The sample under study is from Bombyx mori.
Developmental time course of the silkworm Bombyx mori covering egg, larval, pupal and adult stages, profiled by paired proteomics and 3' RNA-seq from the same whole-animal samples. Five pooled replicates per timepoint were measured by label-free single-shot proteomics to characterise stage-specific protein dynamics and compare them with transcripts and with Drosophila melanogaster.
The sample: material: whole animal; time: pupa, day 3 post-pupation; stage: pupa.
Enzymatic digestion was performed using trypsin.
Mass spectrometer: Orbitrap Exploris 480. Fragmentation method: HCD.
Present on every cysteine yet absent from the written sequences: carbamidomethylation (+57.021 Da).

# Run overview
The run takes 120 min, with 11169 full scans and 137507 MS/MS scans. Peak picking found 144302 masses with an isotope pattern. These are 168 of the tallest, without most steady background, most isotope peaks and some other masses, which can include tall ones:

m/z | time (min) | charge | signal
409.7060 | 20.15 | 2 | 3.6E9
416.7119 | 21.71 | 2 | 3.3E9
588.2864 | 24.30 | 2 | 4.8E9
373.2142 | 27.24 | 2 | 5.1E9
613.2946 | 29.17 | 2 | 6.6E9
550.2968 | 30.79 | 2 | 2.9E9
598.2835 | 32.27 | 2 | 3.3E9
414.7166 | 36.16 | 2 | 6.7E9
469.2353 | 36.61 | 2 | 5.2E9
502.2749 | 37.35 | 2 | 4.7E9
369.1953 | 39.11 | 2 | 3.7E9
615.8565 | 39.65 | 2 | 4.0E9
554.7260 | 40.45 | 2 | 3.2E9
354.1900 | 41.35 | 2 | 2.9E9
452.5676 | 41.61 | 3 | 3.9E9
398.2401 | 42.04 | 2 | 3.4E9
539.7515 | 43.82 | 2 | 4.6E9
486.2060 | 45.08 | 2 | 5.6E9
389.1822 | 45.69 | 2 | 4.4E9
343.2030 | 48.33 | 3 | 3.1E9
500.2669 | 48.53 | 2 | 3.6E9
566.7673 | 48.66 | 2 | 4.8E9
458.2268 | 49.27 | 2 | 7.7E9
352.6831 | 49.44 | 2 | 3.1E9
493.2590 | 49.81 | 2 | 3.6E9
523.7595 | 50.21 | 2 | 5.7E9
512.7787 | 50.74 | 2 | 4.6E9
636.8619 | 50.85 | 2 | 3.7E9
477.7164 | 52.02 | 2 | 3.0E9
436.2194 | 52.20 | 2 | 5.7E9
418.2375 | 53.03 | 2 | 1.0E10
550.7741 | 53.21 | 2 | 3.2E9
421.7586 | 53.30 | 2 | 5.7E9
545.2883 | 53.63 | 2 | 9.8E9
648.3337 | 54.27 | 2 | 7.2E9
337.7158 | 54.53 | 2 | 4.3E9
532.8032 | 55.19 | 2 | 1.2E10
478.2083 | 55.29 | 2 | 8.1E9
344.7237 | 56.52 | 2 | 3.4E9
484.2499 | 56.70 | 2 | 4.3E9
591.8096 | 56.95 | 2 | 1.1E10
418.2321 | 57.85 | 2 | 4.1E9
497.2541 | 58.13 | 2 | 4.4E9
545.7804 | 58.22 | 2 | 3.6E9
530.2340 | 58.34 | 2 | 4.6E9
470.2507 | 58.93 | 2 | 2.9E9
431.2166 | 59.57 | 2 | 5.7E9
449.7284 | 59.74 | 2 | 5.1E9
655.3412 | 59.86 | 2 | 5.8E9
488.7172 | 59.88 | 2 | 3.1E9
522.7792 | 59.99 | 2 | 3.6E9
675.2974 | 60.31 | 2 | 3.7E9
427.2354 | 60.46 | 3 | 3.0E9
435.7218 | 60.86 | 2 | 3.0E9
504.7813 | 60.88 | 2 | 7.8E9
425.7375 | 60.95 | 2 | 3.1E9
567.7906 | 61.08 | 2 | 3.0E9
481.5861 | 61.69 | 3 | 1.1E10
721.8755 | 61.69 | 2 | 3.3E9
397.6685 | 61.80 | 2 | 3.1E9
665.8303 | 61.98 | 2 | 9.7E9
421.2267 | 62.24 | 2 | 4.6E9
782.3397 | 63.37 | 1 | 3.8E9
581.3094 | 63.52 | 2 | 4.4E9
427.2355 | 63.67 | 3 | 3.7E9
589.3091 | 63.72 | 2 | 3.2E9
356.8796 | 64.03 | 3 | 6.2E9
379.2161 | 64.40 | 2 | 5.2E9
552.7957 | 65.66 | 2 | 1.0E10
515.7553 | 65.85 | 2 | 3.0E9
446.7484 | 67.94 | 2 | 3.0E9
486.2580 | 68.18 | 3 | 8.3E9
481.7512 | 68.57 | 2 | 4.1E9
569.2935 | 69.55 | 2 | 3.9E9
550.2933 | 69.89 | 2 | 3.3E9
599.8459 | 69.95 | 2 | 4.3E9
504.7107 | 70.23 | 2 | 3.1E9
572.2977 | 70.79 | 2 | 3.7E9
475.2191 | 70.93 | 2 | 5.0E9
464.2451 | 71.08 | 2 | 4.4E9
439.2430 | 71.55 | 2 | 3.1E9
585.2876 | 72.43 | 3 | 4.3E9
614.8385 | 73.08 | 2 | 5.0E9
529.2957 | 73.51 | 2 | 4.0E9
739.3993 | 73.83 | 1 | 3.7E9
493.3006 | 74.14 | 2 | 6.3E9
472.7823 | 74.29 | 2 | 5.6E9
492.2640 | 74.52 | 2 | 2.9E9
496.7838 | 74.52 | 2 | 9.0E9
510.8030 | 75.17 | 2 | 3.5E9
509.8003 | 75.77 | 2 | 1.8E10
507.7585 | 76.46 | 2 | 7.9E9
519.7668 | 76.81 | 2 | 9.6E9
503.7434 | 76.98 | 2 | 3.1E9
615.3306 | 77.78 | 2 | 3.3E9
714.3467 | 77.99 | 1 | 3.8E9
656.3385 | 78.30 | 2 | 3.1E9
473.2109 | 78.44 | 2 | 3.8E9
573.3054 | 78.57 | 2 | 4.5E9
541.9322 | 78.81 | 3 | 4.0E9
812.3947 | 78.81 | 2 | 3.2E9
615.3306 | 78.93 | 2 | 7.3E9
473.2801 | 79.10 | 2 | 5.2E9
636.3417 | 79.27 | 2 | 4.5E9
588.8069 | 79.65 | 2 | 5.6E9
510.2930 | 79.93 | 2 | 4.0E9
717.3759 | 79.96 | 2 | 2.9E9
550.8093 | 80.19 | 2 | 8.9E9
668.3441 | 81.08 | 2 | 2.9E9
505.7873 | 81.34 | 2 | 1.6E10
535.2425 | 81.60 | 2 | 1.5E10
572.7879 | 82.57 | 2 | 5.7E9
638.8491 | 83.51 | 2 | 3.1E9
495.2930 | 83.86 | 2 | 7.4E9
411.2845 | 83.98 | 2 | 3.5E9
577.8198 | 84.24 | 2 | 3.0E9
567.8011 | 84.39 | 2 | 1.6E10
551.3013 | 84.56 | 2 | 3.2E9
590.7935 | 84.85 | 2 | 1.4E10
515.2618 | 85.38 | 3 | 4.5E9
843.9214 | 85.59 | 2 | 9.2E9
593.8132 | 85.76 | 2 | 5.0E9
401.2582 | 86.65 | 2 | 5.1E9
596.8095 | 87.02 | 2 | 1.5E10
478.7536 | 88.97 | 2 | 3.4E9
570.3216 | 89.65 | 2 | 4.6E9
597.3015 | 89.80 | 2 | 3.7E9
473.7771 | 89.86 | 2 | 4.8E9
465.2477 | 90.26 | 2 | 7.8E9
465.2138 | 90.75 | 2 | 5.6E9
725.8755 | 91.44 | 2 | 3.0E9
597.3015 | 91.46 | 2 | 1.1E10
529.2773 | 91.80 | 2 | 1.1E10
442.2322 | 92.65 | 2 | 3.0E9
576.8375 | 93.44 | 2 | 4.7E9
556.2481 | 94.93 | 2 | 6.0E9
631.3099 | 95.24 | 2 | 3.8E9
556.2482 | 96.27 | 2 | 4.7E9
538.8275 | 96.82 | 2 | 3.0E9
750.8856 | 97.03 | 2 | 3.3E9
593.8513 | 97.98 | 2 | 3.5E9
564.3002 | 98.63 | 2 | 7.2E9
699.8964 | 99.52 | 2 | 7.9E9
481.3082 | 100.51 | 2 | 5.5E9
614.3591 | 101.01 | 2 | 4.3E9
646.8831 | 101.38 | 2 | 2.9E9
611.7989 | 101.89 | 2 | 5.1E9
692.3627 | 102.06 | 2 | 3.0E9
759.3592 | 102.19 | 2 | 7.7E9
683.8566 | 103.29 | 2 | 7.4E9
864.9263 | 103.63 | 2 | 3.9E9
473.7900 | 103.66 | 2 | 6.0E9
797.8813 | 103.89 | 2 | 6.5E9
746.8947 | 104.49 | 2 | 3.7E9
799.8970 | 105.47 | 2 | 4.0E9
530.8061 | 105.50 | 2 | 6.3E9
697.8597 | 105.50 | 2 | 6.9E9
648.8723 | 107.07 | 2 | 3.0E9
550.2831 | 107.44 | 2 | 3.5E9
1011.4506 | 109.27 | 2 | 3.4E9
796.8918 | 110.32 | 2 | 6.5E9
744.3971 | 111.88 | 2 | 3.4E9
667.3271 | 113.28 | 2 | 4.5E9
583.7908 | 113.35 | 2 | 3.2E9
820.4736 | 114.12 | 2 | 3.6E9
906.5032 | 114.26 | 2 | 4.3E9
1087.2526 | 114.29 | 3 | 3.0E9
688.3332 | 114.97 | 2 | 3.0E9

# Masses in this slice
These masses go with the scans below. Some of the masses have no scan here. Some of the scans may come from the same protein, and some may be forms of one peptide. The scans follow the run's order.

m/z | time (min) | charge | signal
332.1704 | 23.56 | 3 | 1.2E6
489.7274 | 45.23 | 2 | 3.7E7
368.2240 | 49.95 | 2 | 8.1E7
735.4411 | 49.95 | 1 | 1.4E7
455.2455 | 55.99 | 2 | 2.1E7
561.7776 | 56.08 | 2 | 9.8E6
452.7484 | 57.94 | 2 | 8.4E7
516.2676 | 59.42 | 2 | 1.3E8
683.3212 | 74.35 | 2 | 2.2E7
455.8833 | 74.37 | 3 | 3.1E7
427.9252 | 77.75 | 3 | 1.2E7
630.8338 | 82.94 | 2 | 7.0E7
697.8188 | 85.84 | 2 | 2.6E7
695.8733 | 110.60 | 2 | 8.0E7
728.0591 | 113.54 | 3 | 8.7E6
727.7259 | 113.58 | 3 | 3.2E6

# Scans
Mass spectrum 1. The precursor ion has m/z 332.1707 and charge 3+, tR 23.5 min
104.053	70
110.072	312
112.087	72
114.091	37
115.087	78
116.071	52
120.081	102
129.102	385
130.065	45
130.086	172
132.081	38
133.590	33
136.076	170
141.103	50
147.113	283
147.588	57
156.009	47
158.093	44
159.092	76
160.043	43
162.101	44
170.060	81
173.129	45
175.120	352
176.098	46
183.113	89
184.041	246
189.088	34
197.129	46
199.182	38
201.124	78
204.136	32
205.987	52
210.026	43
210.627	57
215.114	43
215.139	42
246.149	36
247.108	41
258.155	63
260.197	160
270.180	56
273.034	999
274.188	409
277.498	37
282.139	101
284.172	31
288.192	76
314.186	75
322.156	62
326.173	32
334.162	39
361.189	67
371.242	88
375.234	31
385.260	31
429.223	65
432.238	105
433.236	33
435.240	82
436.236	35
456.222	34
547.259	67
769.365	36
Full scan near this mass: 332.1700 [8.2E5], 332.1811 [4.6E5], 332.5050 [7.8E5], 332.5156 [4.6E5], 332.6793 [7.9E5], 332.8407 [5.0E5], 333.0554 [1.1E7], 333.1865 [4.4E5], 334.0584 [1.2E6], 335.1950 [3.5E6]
Shortlist: {"HRGPDAWR": "99%"}
Source protein: Asparagine synthetase [glutamine-hydrolyzing] (692995, Q2L9S5)
Fragment ions: 110.072 immonium H, 112.087 immonium R-NH3, 147.588 b2(2+), 158.093 y1-NH3, 159.092 immonium W, 175.120 y1, 176.098 b3(2+), 282.139 b5(2+), 334.162 b3-NH3, 429.223 y7(2+), 432.238 y3, 547.259 y4

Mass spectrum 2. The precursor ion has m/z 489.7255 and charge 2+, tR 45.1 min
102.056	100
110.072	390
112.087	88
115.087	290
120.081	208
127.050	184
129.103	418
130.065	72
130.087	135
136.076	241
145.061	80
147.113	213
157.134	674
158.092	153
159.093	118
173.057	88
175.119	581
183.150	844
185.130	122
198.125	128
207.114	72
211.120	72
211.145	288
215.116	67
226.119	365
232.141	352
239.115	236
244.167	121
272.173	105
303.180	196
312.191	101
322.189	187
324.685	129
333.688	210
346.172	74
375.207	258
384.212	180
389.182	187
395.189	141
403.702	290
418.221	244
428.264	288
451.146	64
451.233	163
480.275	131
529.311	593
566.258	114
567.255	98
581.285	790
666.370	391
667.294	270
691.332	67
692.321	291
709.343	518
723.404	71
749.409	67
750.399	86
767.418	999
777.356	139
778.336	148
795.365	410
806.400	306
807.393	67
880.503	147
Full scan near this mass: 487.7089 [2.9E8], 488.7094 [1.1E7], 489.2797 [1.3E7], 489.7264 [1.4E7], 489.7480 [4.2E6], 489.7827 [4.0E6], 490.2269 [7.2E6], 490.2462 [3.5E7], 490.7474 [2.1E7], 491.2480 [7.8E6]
Shortlist: {"GDPQYWGR": "99%"}
Source protein: Sulfatase N-terminal domain-containing protein (A0A8R2LZL2)
Fragment ions: 112.087 immonium R-NH3, 136.076 immonium Y, 145.061 a2, 158.092 y1-NH3, 159.093 immonium W, 173.057 b2, 175.119 y1, 215.116 y2-NH3, 232.141 y2, 389.182 internal-PQY, 395.189 y6-NH3(2+), 403.702 y6(2+), 418.221 y3, 581.285 y4, 692.321 y5-NH3, 709.343 y5, 806.400 y6

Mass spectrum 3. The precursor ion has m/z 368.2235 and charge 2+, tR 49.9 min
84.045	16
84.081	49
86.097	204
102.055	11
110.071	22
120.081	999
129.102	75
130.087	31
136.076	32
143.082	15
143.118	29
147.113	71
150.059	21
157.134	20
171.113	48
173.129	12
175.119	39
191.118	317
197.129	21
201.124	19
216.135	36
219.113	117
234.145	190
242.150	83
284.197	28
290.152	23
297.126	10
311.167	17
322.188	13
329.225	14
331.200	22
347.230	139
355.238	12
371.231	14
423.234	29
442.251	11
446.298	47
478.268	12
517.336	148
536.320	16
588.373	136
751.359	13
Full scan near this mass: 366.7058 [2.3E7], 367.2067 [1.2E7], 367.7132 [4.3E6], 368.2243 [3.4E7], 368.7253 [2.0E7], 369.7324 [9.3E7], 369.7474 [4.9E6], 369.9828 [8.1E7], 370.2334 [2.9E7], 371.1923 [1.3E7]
Shortlist: {"FAAVLSK": "98%"}
Source protein: Sulfatase N-terminal domain-containing protein (A0A8R2LZL2)
Fragment ions: 84.081 immonium K-NH3, 86.097 immonium L/I, 120.081 immonium F, 129.102 y1-H2O, 130.087 y1-NH3, 143.082 internal-AA, 143.118 internal-AV-CO, 147.113 y1, 171.113 internal-AV, 173.129 internal-LS-CO, 191.118 a2, 201.124 internal-LS, 216.135 y2-H2O, 219.113 b2, 234.145 y2, 242.150 internal-AAV, 284.197 internal-AVL, 290.152 b3, 347.230 y3, 371.231 internal-AVLS, 446.298 y4, 517.336 y5, 588.373 y6

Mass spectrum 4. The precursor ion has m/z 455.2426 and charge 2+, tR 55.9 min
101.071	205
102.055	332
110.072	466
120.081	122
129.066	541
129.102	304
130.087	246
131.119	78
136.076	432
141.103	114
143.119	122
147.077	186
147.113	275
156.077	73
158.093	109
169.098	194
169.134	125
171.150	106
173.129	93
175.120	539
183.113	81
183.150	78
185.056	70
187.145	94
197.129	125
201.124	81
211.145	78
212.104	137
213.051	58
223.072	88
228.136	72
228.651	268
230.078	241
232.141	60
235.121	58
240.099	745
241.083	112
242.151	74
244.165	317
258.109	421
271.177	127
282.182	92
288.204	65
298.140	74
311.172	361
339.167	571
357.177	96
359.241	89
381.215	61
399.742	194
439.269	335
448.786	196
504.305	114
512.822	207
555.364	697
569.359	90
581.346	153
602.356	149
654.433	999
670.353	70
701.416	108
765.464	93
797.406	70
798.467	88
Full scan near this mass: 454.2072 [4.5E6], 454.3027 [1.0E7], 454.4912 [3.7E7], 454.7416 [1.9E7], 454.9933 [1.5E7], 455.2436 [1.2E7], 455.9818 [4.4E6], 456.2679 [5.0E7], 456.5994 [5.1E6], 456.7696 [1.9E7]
Shortlist: unidentified

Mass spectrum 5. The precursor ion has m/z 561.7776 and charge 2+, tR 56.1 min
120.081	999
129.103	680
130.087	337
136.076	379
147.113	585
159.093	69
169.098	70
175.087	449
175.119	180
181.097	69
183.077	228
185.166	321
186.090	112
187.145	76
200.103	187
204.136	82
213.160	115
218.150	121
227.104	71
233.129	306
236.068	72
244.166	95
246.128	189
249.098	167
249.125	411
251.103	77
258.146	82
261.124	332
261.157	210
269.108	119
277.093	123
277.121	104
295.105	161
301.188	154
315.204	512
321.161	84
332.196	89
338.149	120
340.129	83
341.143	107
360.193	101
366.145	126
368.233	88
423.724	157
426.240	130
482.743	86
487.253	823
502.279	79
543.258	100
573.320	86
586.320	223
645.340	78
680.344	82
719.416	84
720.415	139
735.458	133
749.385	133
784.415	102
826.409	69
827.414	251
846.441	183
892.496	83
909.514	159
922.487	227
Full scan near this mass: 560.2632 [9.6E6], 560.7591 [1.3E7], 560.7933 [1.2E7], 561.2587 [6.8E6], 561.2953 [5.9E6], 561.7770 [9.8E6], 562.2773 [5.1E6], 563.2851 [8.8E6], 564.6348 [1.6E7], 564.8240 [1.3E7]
Shortlist: {"FEPYVPENK": "95%"}
Source protein: Asparagine synthetase [glutamine-hydrolyzing] (692995, Q2L9S5)
Fragment ions: 120.081 immonium F, 129.103 y1-H2O, 130.087 y1-NH3, 136.076 immonium Y, 147.113 y1, 249.125 a2, 261.157 y2, 277.121 b2, 360.193 internal-PYV, 423.724 y7(2+), 487.253 y4, 586.320 y5, 749.385 y6, 846.441 y7

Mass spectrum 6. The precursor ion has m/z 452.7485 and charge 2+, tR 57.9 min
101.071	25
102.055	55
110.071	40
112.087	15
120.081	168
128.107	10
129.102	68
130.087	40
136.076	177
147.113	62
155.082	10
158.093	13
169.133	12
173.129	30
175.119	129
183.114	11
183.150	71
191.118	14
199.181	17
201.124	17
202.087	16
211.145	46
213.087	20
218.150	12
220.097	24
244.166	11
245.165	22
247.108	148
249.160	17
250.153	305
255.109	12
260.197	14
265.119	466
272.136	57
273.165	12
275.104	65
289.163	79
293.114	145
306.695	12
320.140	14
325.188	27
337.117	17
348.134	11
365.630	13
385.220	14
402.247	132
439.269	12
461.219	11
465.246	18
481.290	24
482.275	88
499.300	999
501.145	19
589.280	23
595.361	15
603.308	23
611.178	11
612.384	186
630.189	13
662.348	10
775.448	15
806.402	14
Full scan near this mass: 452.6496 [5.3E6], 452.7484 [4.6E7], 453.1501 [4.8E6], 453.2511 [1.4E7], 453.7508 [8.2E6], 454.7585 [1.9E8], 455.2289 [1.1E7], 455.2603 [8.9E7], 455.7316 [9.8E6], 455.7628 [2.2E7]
Shortlist: {"EYLPLNR": "99%"}
Source protein: Sulfatase N-terminal domain-containing protein (A0A8R2LZL2)
Fragment ions: 102.055 a1, 112.087 immonium R-NH3, 136.076 immonium Y, 158.093 y1-NH3, 175.119 y1, 183.150 internal-LP-CO, 211.145 internal-LP, 250.153 y4(2+), 265.119 a2, 272.136 y2-NH3, 275.104 b2-H2O, 289.163 y2, 293.114 b2, 306.695 y5(2+), 325.188 internal-PLN, 385.220 y3-NH3, 402.247 y3, 481.290 y4-H2O, 482.275 y4-NH3, 499.300 y4, 595.361 y5-NH3, 612.384 y5, 775.448 y6

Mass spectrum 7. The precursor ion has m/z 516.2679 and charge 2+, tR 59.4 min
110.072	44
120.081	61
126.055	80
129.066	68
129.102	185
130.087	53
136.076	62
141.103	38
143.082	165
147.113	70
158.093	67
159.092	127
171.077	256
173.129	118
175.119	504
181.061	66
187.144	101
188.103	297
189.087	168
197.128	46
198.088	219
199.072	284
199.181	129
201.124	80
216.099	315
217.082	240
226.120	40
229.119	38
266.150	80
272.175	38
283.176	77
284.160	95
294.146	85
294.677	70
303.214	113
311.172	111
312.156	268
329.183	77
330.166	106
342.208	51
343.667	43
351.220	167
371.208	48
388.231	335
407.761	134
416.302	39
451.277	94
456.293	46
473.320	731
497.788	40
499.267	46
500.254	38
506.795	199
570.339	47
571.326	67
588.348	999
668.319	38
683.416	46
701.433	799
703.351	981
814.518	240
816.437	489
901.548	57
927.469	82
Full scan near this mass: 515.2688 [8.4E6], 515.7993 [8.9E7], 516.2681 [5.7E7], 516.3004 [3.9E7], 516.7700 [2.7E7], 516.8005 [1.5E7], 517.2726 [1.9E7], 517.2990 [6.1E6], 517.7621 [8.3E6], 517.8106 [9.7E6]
Shortlist: {"NTLWEGGVR": "95%"}
Source protein: Sulfatase N-terminal domain-containing protein (A0A8R2LZL2)
Fragment ions: 158.093 y1-NH3, 159.092 immonium W, 175.119 y1, 188.103 a2, 198.088 b2-H2O, 199.072 b2-NH3, 216.099 b2, 311.172 b3-H2O, 312.156 b3-NH3, 329.183 b3, 343.667 y6-NH3(2+), 371.208 y4-NH3, 388.231 y4, 499.267 y5-H2O, 703.351 y6, 816.437 y7
Likely interfering peptide: ESLLDGIKR/2 at m/z 515.80, with 217.082 b2, 303.214 y2, 330.166 b3, 473.320 y4, 588.348 y5, 701.433 y6, 814.518 y7, 901.548 y8

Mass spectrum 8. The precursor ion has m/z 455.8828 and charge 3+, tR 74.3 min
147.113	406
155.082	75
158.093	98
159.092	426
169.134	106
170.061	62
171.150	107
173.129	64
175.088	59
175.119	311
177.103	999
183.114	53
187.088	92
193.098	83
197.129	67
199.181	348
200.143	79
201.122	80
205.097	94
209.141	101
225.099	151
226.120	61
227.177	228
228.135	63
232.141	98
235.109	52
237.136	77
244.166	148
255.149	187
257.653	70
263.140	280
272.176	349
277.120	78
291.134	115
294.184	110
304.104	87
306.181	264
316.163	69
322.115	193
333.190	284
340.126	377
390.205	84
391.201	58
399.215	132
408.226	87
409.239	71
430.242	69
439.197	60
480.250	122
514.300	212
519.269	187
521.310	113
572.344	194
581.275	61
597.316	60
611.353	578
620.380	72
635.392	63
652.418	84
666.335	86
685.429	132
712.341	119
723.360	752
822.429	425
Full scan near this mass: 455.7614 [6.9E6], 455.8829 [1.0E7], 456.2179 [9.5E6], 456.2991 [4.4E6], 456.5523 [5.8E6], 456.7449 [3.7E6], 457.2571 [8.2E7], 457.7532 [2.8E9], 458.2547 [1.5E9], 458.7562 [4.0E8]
Shortlist: {"GFDSHVGFWTGR": "99%"}
Source protein: Sulfatase N-terminal domain-containing protein (A0A8R2LZL2)
Fragment ions: 158.093 y1-NH3, 159.092 immonium W, 175.119 y1, 177.103 a2, 187.088 b2-H2O, 205.097 b2, 232.141 y2, 316.163 y3-NH3, 322.115 internal-DSH-H2O, 333.190 y3, 340.126 internal-DSH, 439.197 internal-DSHV, 480.250 y8(2+), 519.269 y4, 581.275 y10(2+), 666.335 y5, 723.360 y6, 822.429 y7

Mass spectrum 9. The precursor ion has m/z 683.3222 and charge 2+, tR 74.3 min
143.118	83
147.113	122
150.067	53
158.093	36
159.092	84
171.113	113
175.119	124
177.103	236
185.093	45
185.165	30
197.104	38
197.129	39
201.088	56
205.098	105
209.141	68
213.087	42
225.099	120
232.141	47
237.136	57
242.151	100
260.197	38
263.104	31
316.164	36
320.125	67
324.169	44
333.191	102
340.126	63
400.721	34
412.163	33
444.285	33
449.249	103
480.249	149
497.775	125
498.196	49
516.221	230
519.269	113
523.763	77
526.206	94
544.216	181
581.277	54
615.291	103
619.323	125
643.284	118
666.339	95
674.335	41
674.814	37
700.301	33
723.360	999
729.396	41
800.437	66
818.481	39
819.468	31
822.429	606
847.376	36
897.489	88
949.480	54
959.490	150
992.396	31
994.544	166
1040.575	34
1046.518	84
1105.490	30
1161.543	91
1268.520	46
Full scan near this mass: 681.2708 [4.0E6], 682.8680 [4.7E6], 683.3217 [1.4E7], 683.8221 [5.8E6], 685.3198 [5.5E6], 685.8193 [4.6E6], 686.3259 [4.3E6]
The same neutral mass as scan 8, in a different charge state and at about the same time. The peaks in common include scan 8's y2, y3, y4, y5, y6, y7, y8(2+) and y10(2+).
Shortlist: {"GFDSHVGFWTGR": "99%"}
Source protein: Sulfatase N-terminal domain-containing protein (A0A8R2LZL2)
Fragment ions: 158.093 y1-NH3, 159.092 immonium W, 175.119 y1, 177.103 a2, 197.104 internal-SH-CO, 205.098 b2, 209.141 internal-HV-CO, 225.099 internal-SH, 232.141 y2, 237.136 internal-HV, 263.104 internal-FD, 316.164 y3-NH3, 320.125 b3, 324.169 internal-SHV, 333.191 y3, 340.126 internal-DSH, 480.249 y8(2+), 516.221 a5, 519.269 y4, 523.763 y9(2+), 526.206 b5-H2O, 544.216 b5, 581.277 y10(2+), 615.291 a6, 643.284 b6, 666.339 y5, 674.814 precursor-NH3(2+), 700.301 b7, 723.360 y6, 822.429 y7, 847.376 b8, 959.490 y8, 1046.518 y9, 1161.543 y10

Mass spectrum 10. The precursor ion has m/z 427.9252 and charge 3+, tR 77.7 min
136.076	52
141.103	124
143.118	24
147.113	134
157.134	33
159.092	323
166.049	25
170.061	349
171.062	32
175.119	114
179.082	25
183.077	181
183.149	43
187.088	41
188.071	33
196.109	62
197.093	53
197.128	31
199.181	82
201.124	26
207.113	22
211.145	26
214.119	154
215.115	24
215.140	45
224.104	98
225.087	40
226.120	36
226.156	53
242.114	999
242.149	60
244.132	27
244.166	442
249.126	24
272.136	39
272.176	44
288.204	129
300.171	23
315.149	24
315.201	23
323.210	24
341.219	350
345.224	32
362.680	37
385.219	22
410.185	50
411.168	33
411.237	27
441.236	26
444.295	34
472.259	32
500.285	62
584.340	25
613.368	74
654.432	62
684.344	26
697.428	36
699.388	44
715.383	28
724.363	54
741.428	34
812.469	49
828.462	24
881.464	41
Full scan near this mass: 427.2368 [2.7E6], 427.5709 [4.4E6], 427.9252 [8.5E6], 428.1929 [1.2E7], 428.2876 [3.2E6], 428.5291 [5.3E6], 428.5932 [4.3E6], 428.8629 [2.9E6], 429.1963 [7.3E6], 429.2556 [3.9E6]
Shortlist: {"ILDKLNLMPPK": "99%"}
Source protein: Sulfatase N-terminal domain-containing protein (A0A8R2LZL2)
Fragment ions: 147.113 y1, 199.181 a2, 226.156 y2-H2O, 244.166 y2, 323.210 y3-H2O, 341.219 y3, 472.259 y4, 697.428 b6, 699.388 y6, 812.469 y7

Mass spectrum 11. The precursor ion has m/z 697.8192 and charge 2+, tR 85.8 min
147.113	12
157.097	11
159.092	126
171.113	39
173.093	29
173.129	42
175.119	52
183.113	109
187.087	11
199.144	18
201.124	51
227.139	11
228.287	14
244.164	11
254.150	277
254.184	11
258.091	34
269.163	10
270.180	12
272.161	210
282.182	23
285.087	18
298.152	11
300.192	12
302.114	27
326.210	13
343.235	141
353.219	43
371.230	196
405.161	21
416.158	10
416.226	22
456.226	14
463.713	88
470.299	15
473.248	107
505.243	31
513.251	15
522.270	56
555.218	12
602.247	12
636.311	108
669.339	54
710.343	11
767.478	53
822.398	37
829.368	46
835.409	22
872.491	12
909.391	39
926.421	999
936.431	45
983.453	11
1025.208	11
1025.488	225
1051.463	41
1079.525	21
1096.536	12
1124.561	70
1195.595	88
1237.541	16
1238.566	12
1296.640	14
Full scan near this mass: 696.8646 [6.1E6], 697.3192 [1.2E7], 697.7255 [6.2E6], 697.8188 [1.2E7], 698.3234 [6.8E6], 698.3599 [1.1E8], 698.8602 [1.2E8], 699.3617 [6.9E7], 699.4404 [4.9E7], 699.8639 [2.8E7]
Shortlist: {"GVWDNWYGPSGR picked at isotope +1": "99%"}
Source protein: Sulfatase N-terminal domain-containing protein (A0A8R2LZL2)
Fragment ions: 157.097 b2, 159.092 immonium W, 175.119 y1, 416.226 y4, 456.226 y5-NH3, 473.248 y5, 555.218 b5-NH3, 636.311 y6, 822.398 y7, 936.431 y8, 1051.463 y9, 1237.541 y10

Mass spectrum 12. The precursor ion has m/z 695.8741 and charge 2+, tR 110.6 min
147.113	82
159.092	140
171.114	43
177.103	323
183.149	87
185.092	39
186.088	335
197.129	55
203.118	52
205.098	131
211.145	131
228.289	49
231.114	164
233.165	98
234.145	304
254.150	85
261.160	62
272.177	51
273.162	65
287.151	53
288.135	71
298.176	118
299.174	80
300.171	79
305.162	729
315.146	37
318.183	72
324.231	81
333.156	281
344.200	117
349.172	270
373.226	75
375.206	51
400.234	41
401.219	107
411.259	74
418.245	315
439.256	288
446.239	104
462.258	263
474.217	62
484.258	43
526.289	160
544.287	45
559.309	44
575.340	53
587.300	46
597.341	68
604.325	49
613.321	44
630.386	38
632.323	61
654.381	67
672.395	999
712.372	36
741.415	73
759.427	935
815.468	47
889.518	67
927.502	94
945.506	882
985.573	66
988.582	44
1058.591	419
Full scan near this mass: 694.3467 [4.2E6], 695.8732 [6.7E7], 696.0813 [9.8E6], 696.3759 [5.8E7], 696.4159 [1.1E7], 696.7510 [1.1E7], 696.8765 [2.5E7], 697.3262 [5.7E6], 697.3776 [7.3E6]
Shortlist: {"GAGFLWSPLLDSK": "99%"}
Source protein: Sulfatase N-terminal domain-containing protein (A0A8R2LZL2)
Fragment ions: 147.113 y1, 159.092 immonium W, 177.103 internal-GF-CO, 183.149 internal-PL-CO, 185.092 internal-SP, 186.088 b3, 205.098 internal-GF, 211.145 internal-PL, 233.165 internal-FL-CO, 234.145 y2, 261.160 internal-FL, 272.177 internal-LW-CO, 298.176 internal-SPL, 300.171 internal-LW, 305.162 a4, 315.146 b4-H2O, 318.183 internal-GFL, 324.231 internal-PLL, 333.156 b4, 349.172 y3, 411.259 internal-SPLL, 418.245 a5, 439.256 internal-PLLD, 446.239 b5, 462.258 y4, 484.258 internal-LWSP, 526.289 internal-PLLDS, 575.340 y5, 604.325 a6, 632.323 b6, 654.381 y6-H2O, 672.395 y6, 741.415 y7-H2O, 759.427 y7, 927.502 y8-H2O, 945.506 y8, 1058.591 y9

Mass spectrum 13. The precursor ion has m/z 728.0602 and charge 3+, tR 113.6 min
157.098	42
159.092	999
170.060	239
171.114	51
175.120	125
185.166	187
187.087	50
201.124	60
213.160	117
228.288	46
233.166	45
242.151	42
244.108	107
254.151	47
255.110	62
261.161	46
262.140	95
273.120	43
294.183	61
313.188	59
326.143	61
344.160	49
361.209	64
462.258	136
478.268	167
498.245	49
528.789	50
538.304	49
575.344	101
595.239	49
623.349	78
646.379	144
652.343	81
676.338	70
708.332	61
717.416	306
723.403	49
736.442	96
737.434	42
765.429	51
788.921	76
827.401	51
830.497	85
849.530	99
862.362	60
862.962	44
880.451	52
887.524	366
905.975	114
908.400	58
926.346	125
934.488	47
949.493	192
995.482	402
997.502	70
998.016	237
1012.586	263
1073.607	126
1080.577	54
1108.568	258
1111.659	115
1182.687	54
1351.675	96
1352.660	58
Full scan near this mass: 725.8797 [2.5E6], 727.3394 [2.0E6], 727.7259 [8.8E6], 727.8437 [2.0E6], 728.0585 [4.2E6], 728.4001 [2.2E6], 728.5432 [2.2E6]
Shortlist: {"TSVLHNIDDIWGIAALTVDK picked at isotope +1": "99%"}
Source protein: Sulfatase N-terminal domain-containing protein (A0A8R2LZL2)
Fragment ions: 159.092 immonium W, 171.114 internal-GI, 185.166 internal-VL-CO, 201.124 internal-TV, 213.160 internal-VL, 242.151 internal-GIA, 244.108 internal-WG, 262.140 y2, 313.188 internal-GIAA, 361.209 y3, 462.258 y4, 498.245 b9(2+), 528.789 y10-NH3(2+), 538.304 b5, 575.344 y5, 646.379 y6, 652.343 b6, 676.338 b12(2+), 717.416 y7, 737.434 a7, 765.429 b7, 830.497 y8, 880.451 b8, 887.524 y9, 995.482 b9, 1073.607 y10, 1080.577 a10, 1108.568 b10, 1351.675 b12

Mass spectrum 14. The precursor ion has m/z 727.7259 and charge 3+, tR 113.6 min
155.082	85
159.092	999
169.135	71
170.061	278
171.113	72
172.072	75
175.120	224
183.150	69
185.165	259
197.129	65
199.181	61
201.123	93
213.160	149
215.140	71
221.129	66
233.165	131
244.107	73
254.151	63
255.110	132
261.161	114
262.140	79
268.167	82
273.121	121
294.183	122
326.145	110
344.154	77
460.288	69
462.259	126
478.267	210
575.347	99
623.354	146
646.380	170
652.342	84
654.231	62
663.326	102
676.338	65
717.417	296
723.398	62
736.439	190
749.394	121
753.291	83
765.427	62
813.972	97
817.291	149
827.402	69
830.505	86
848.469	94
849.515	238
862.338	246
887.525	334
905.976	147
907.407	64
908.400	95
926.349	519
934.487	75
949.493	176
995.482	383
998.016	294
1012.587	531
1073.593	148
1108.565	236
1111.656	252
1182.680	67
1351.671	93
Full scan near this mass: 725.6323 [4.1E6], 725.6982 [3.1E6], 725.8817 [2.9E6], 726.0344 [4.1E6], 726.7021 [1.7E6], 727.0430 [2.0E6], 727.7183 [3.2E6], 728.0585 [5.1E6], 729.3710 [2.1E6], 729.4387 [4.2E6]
Shortlist: {"TSVLHNIDDIWGIAALTVDK": "99%"}
Source protein: Sulfatase N-terminal domain-containing protein (A0A8R2LZL2)
Fragment ions: 159.092 immonium W, 262.140 y2, 462.259 y4, 575.347 y5, 646.380 y6, 652.342 b6, 676.338 b12(2+), 717.417 y7, 765.427 b7, 830.505 y8, 887.525 y9, 995.482 b9, 1073.593 y10, 1108.565 b10, 1351.671 b12

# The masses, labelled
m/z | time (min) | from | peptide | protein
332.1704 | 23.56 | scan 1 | HRGPDAWR | Asparagine synthetase [glutamine-hydrolyzing] (Q2L9S5)
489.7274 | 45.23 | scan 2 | GDPQYWGR | Sulfatase N-terminal domain-containing protein (A0A8R2LZL2)
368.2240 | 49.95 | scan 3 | FAAVLSK | Sulfatase N-terminal domain-containing protein (A0A8R2LZL2)
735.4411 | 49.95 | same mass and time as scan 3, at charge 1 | FAAVLSK | Sulfatase N-terminal domain-containing protein (A0A8R2LZL2)
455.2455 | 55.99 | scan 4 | not assigned | -
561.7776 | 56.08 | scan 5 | FEPYVPENK | Asparagine synthetase [glutamine-hydrolyzing] (Q2L9S5)
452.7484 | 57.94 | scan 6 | EYLPLNR | Sulfatase N-terminal domain-containing protein (A0A8R2LZL2)
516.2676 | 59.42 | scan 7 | NTLWEGGVR | Sulfatase N-terminal domain-containing protein (A0A8R2LZL2)
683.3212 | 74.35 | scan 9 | GFDSHVGFWTGR | Sulfatase N-terminal domain-containing protein (A0A8R2LZL2)
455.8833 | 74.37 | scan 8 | GFDSHVGFWTGR | Sulfatase N-terminal domain-containing protein (A0A8R2LZL2)
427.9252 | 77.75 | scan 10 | ILDKLNLMPPK | Sulfatase N-terminal domain-containing protein (A0A8R2LZL2)
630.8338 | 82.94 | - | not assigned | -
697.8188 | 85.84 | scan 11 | GVWDNWYGPSGR picked at isotope +1 | Sulfatase N-terminal domain-containing protein (A0A8R2LZL2)
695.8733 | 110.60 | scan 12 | GAGFLWSPLLDSK | Sulfatase N-terminal domain-containing protein (A0A8R2LZL2)
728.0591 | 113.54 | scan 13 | TSVLHNIDDIWGIAALTVDK picked at isotope +1 | Sulfatase N-terminal domain-containing protein (A0A8R2LZL2)
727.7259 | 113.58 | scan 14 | TSVLHNIDDIWGIAALTVDK | Sulfatase N-terminal domain-containing protein (A0A8R2LZL2)

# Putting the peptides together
- Scans 1 and 5: 2 peptides of Asparagine synthetase [glutamine-hydrolyzing] (692995, Q2L9S5). These scans cover residues 27-34 and 215-223 of its 551 residues.
- Scans 2, 3, 6, 7, 8, 9, 10, 11, 12, 13 and 14: 9 peptides of Sulfatase N-terminal domain-containing protein (A0A8R2LZL2). These scans cover residues 145-163, 256-262, 313-334, 383-402, 413-424, 441-451 and 529-536 of its 554 residues.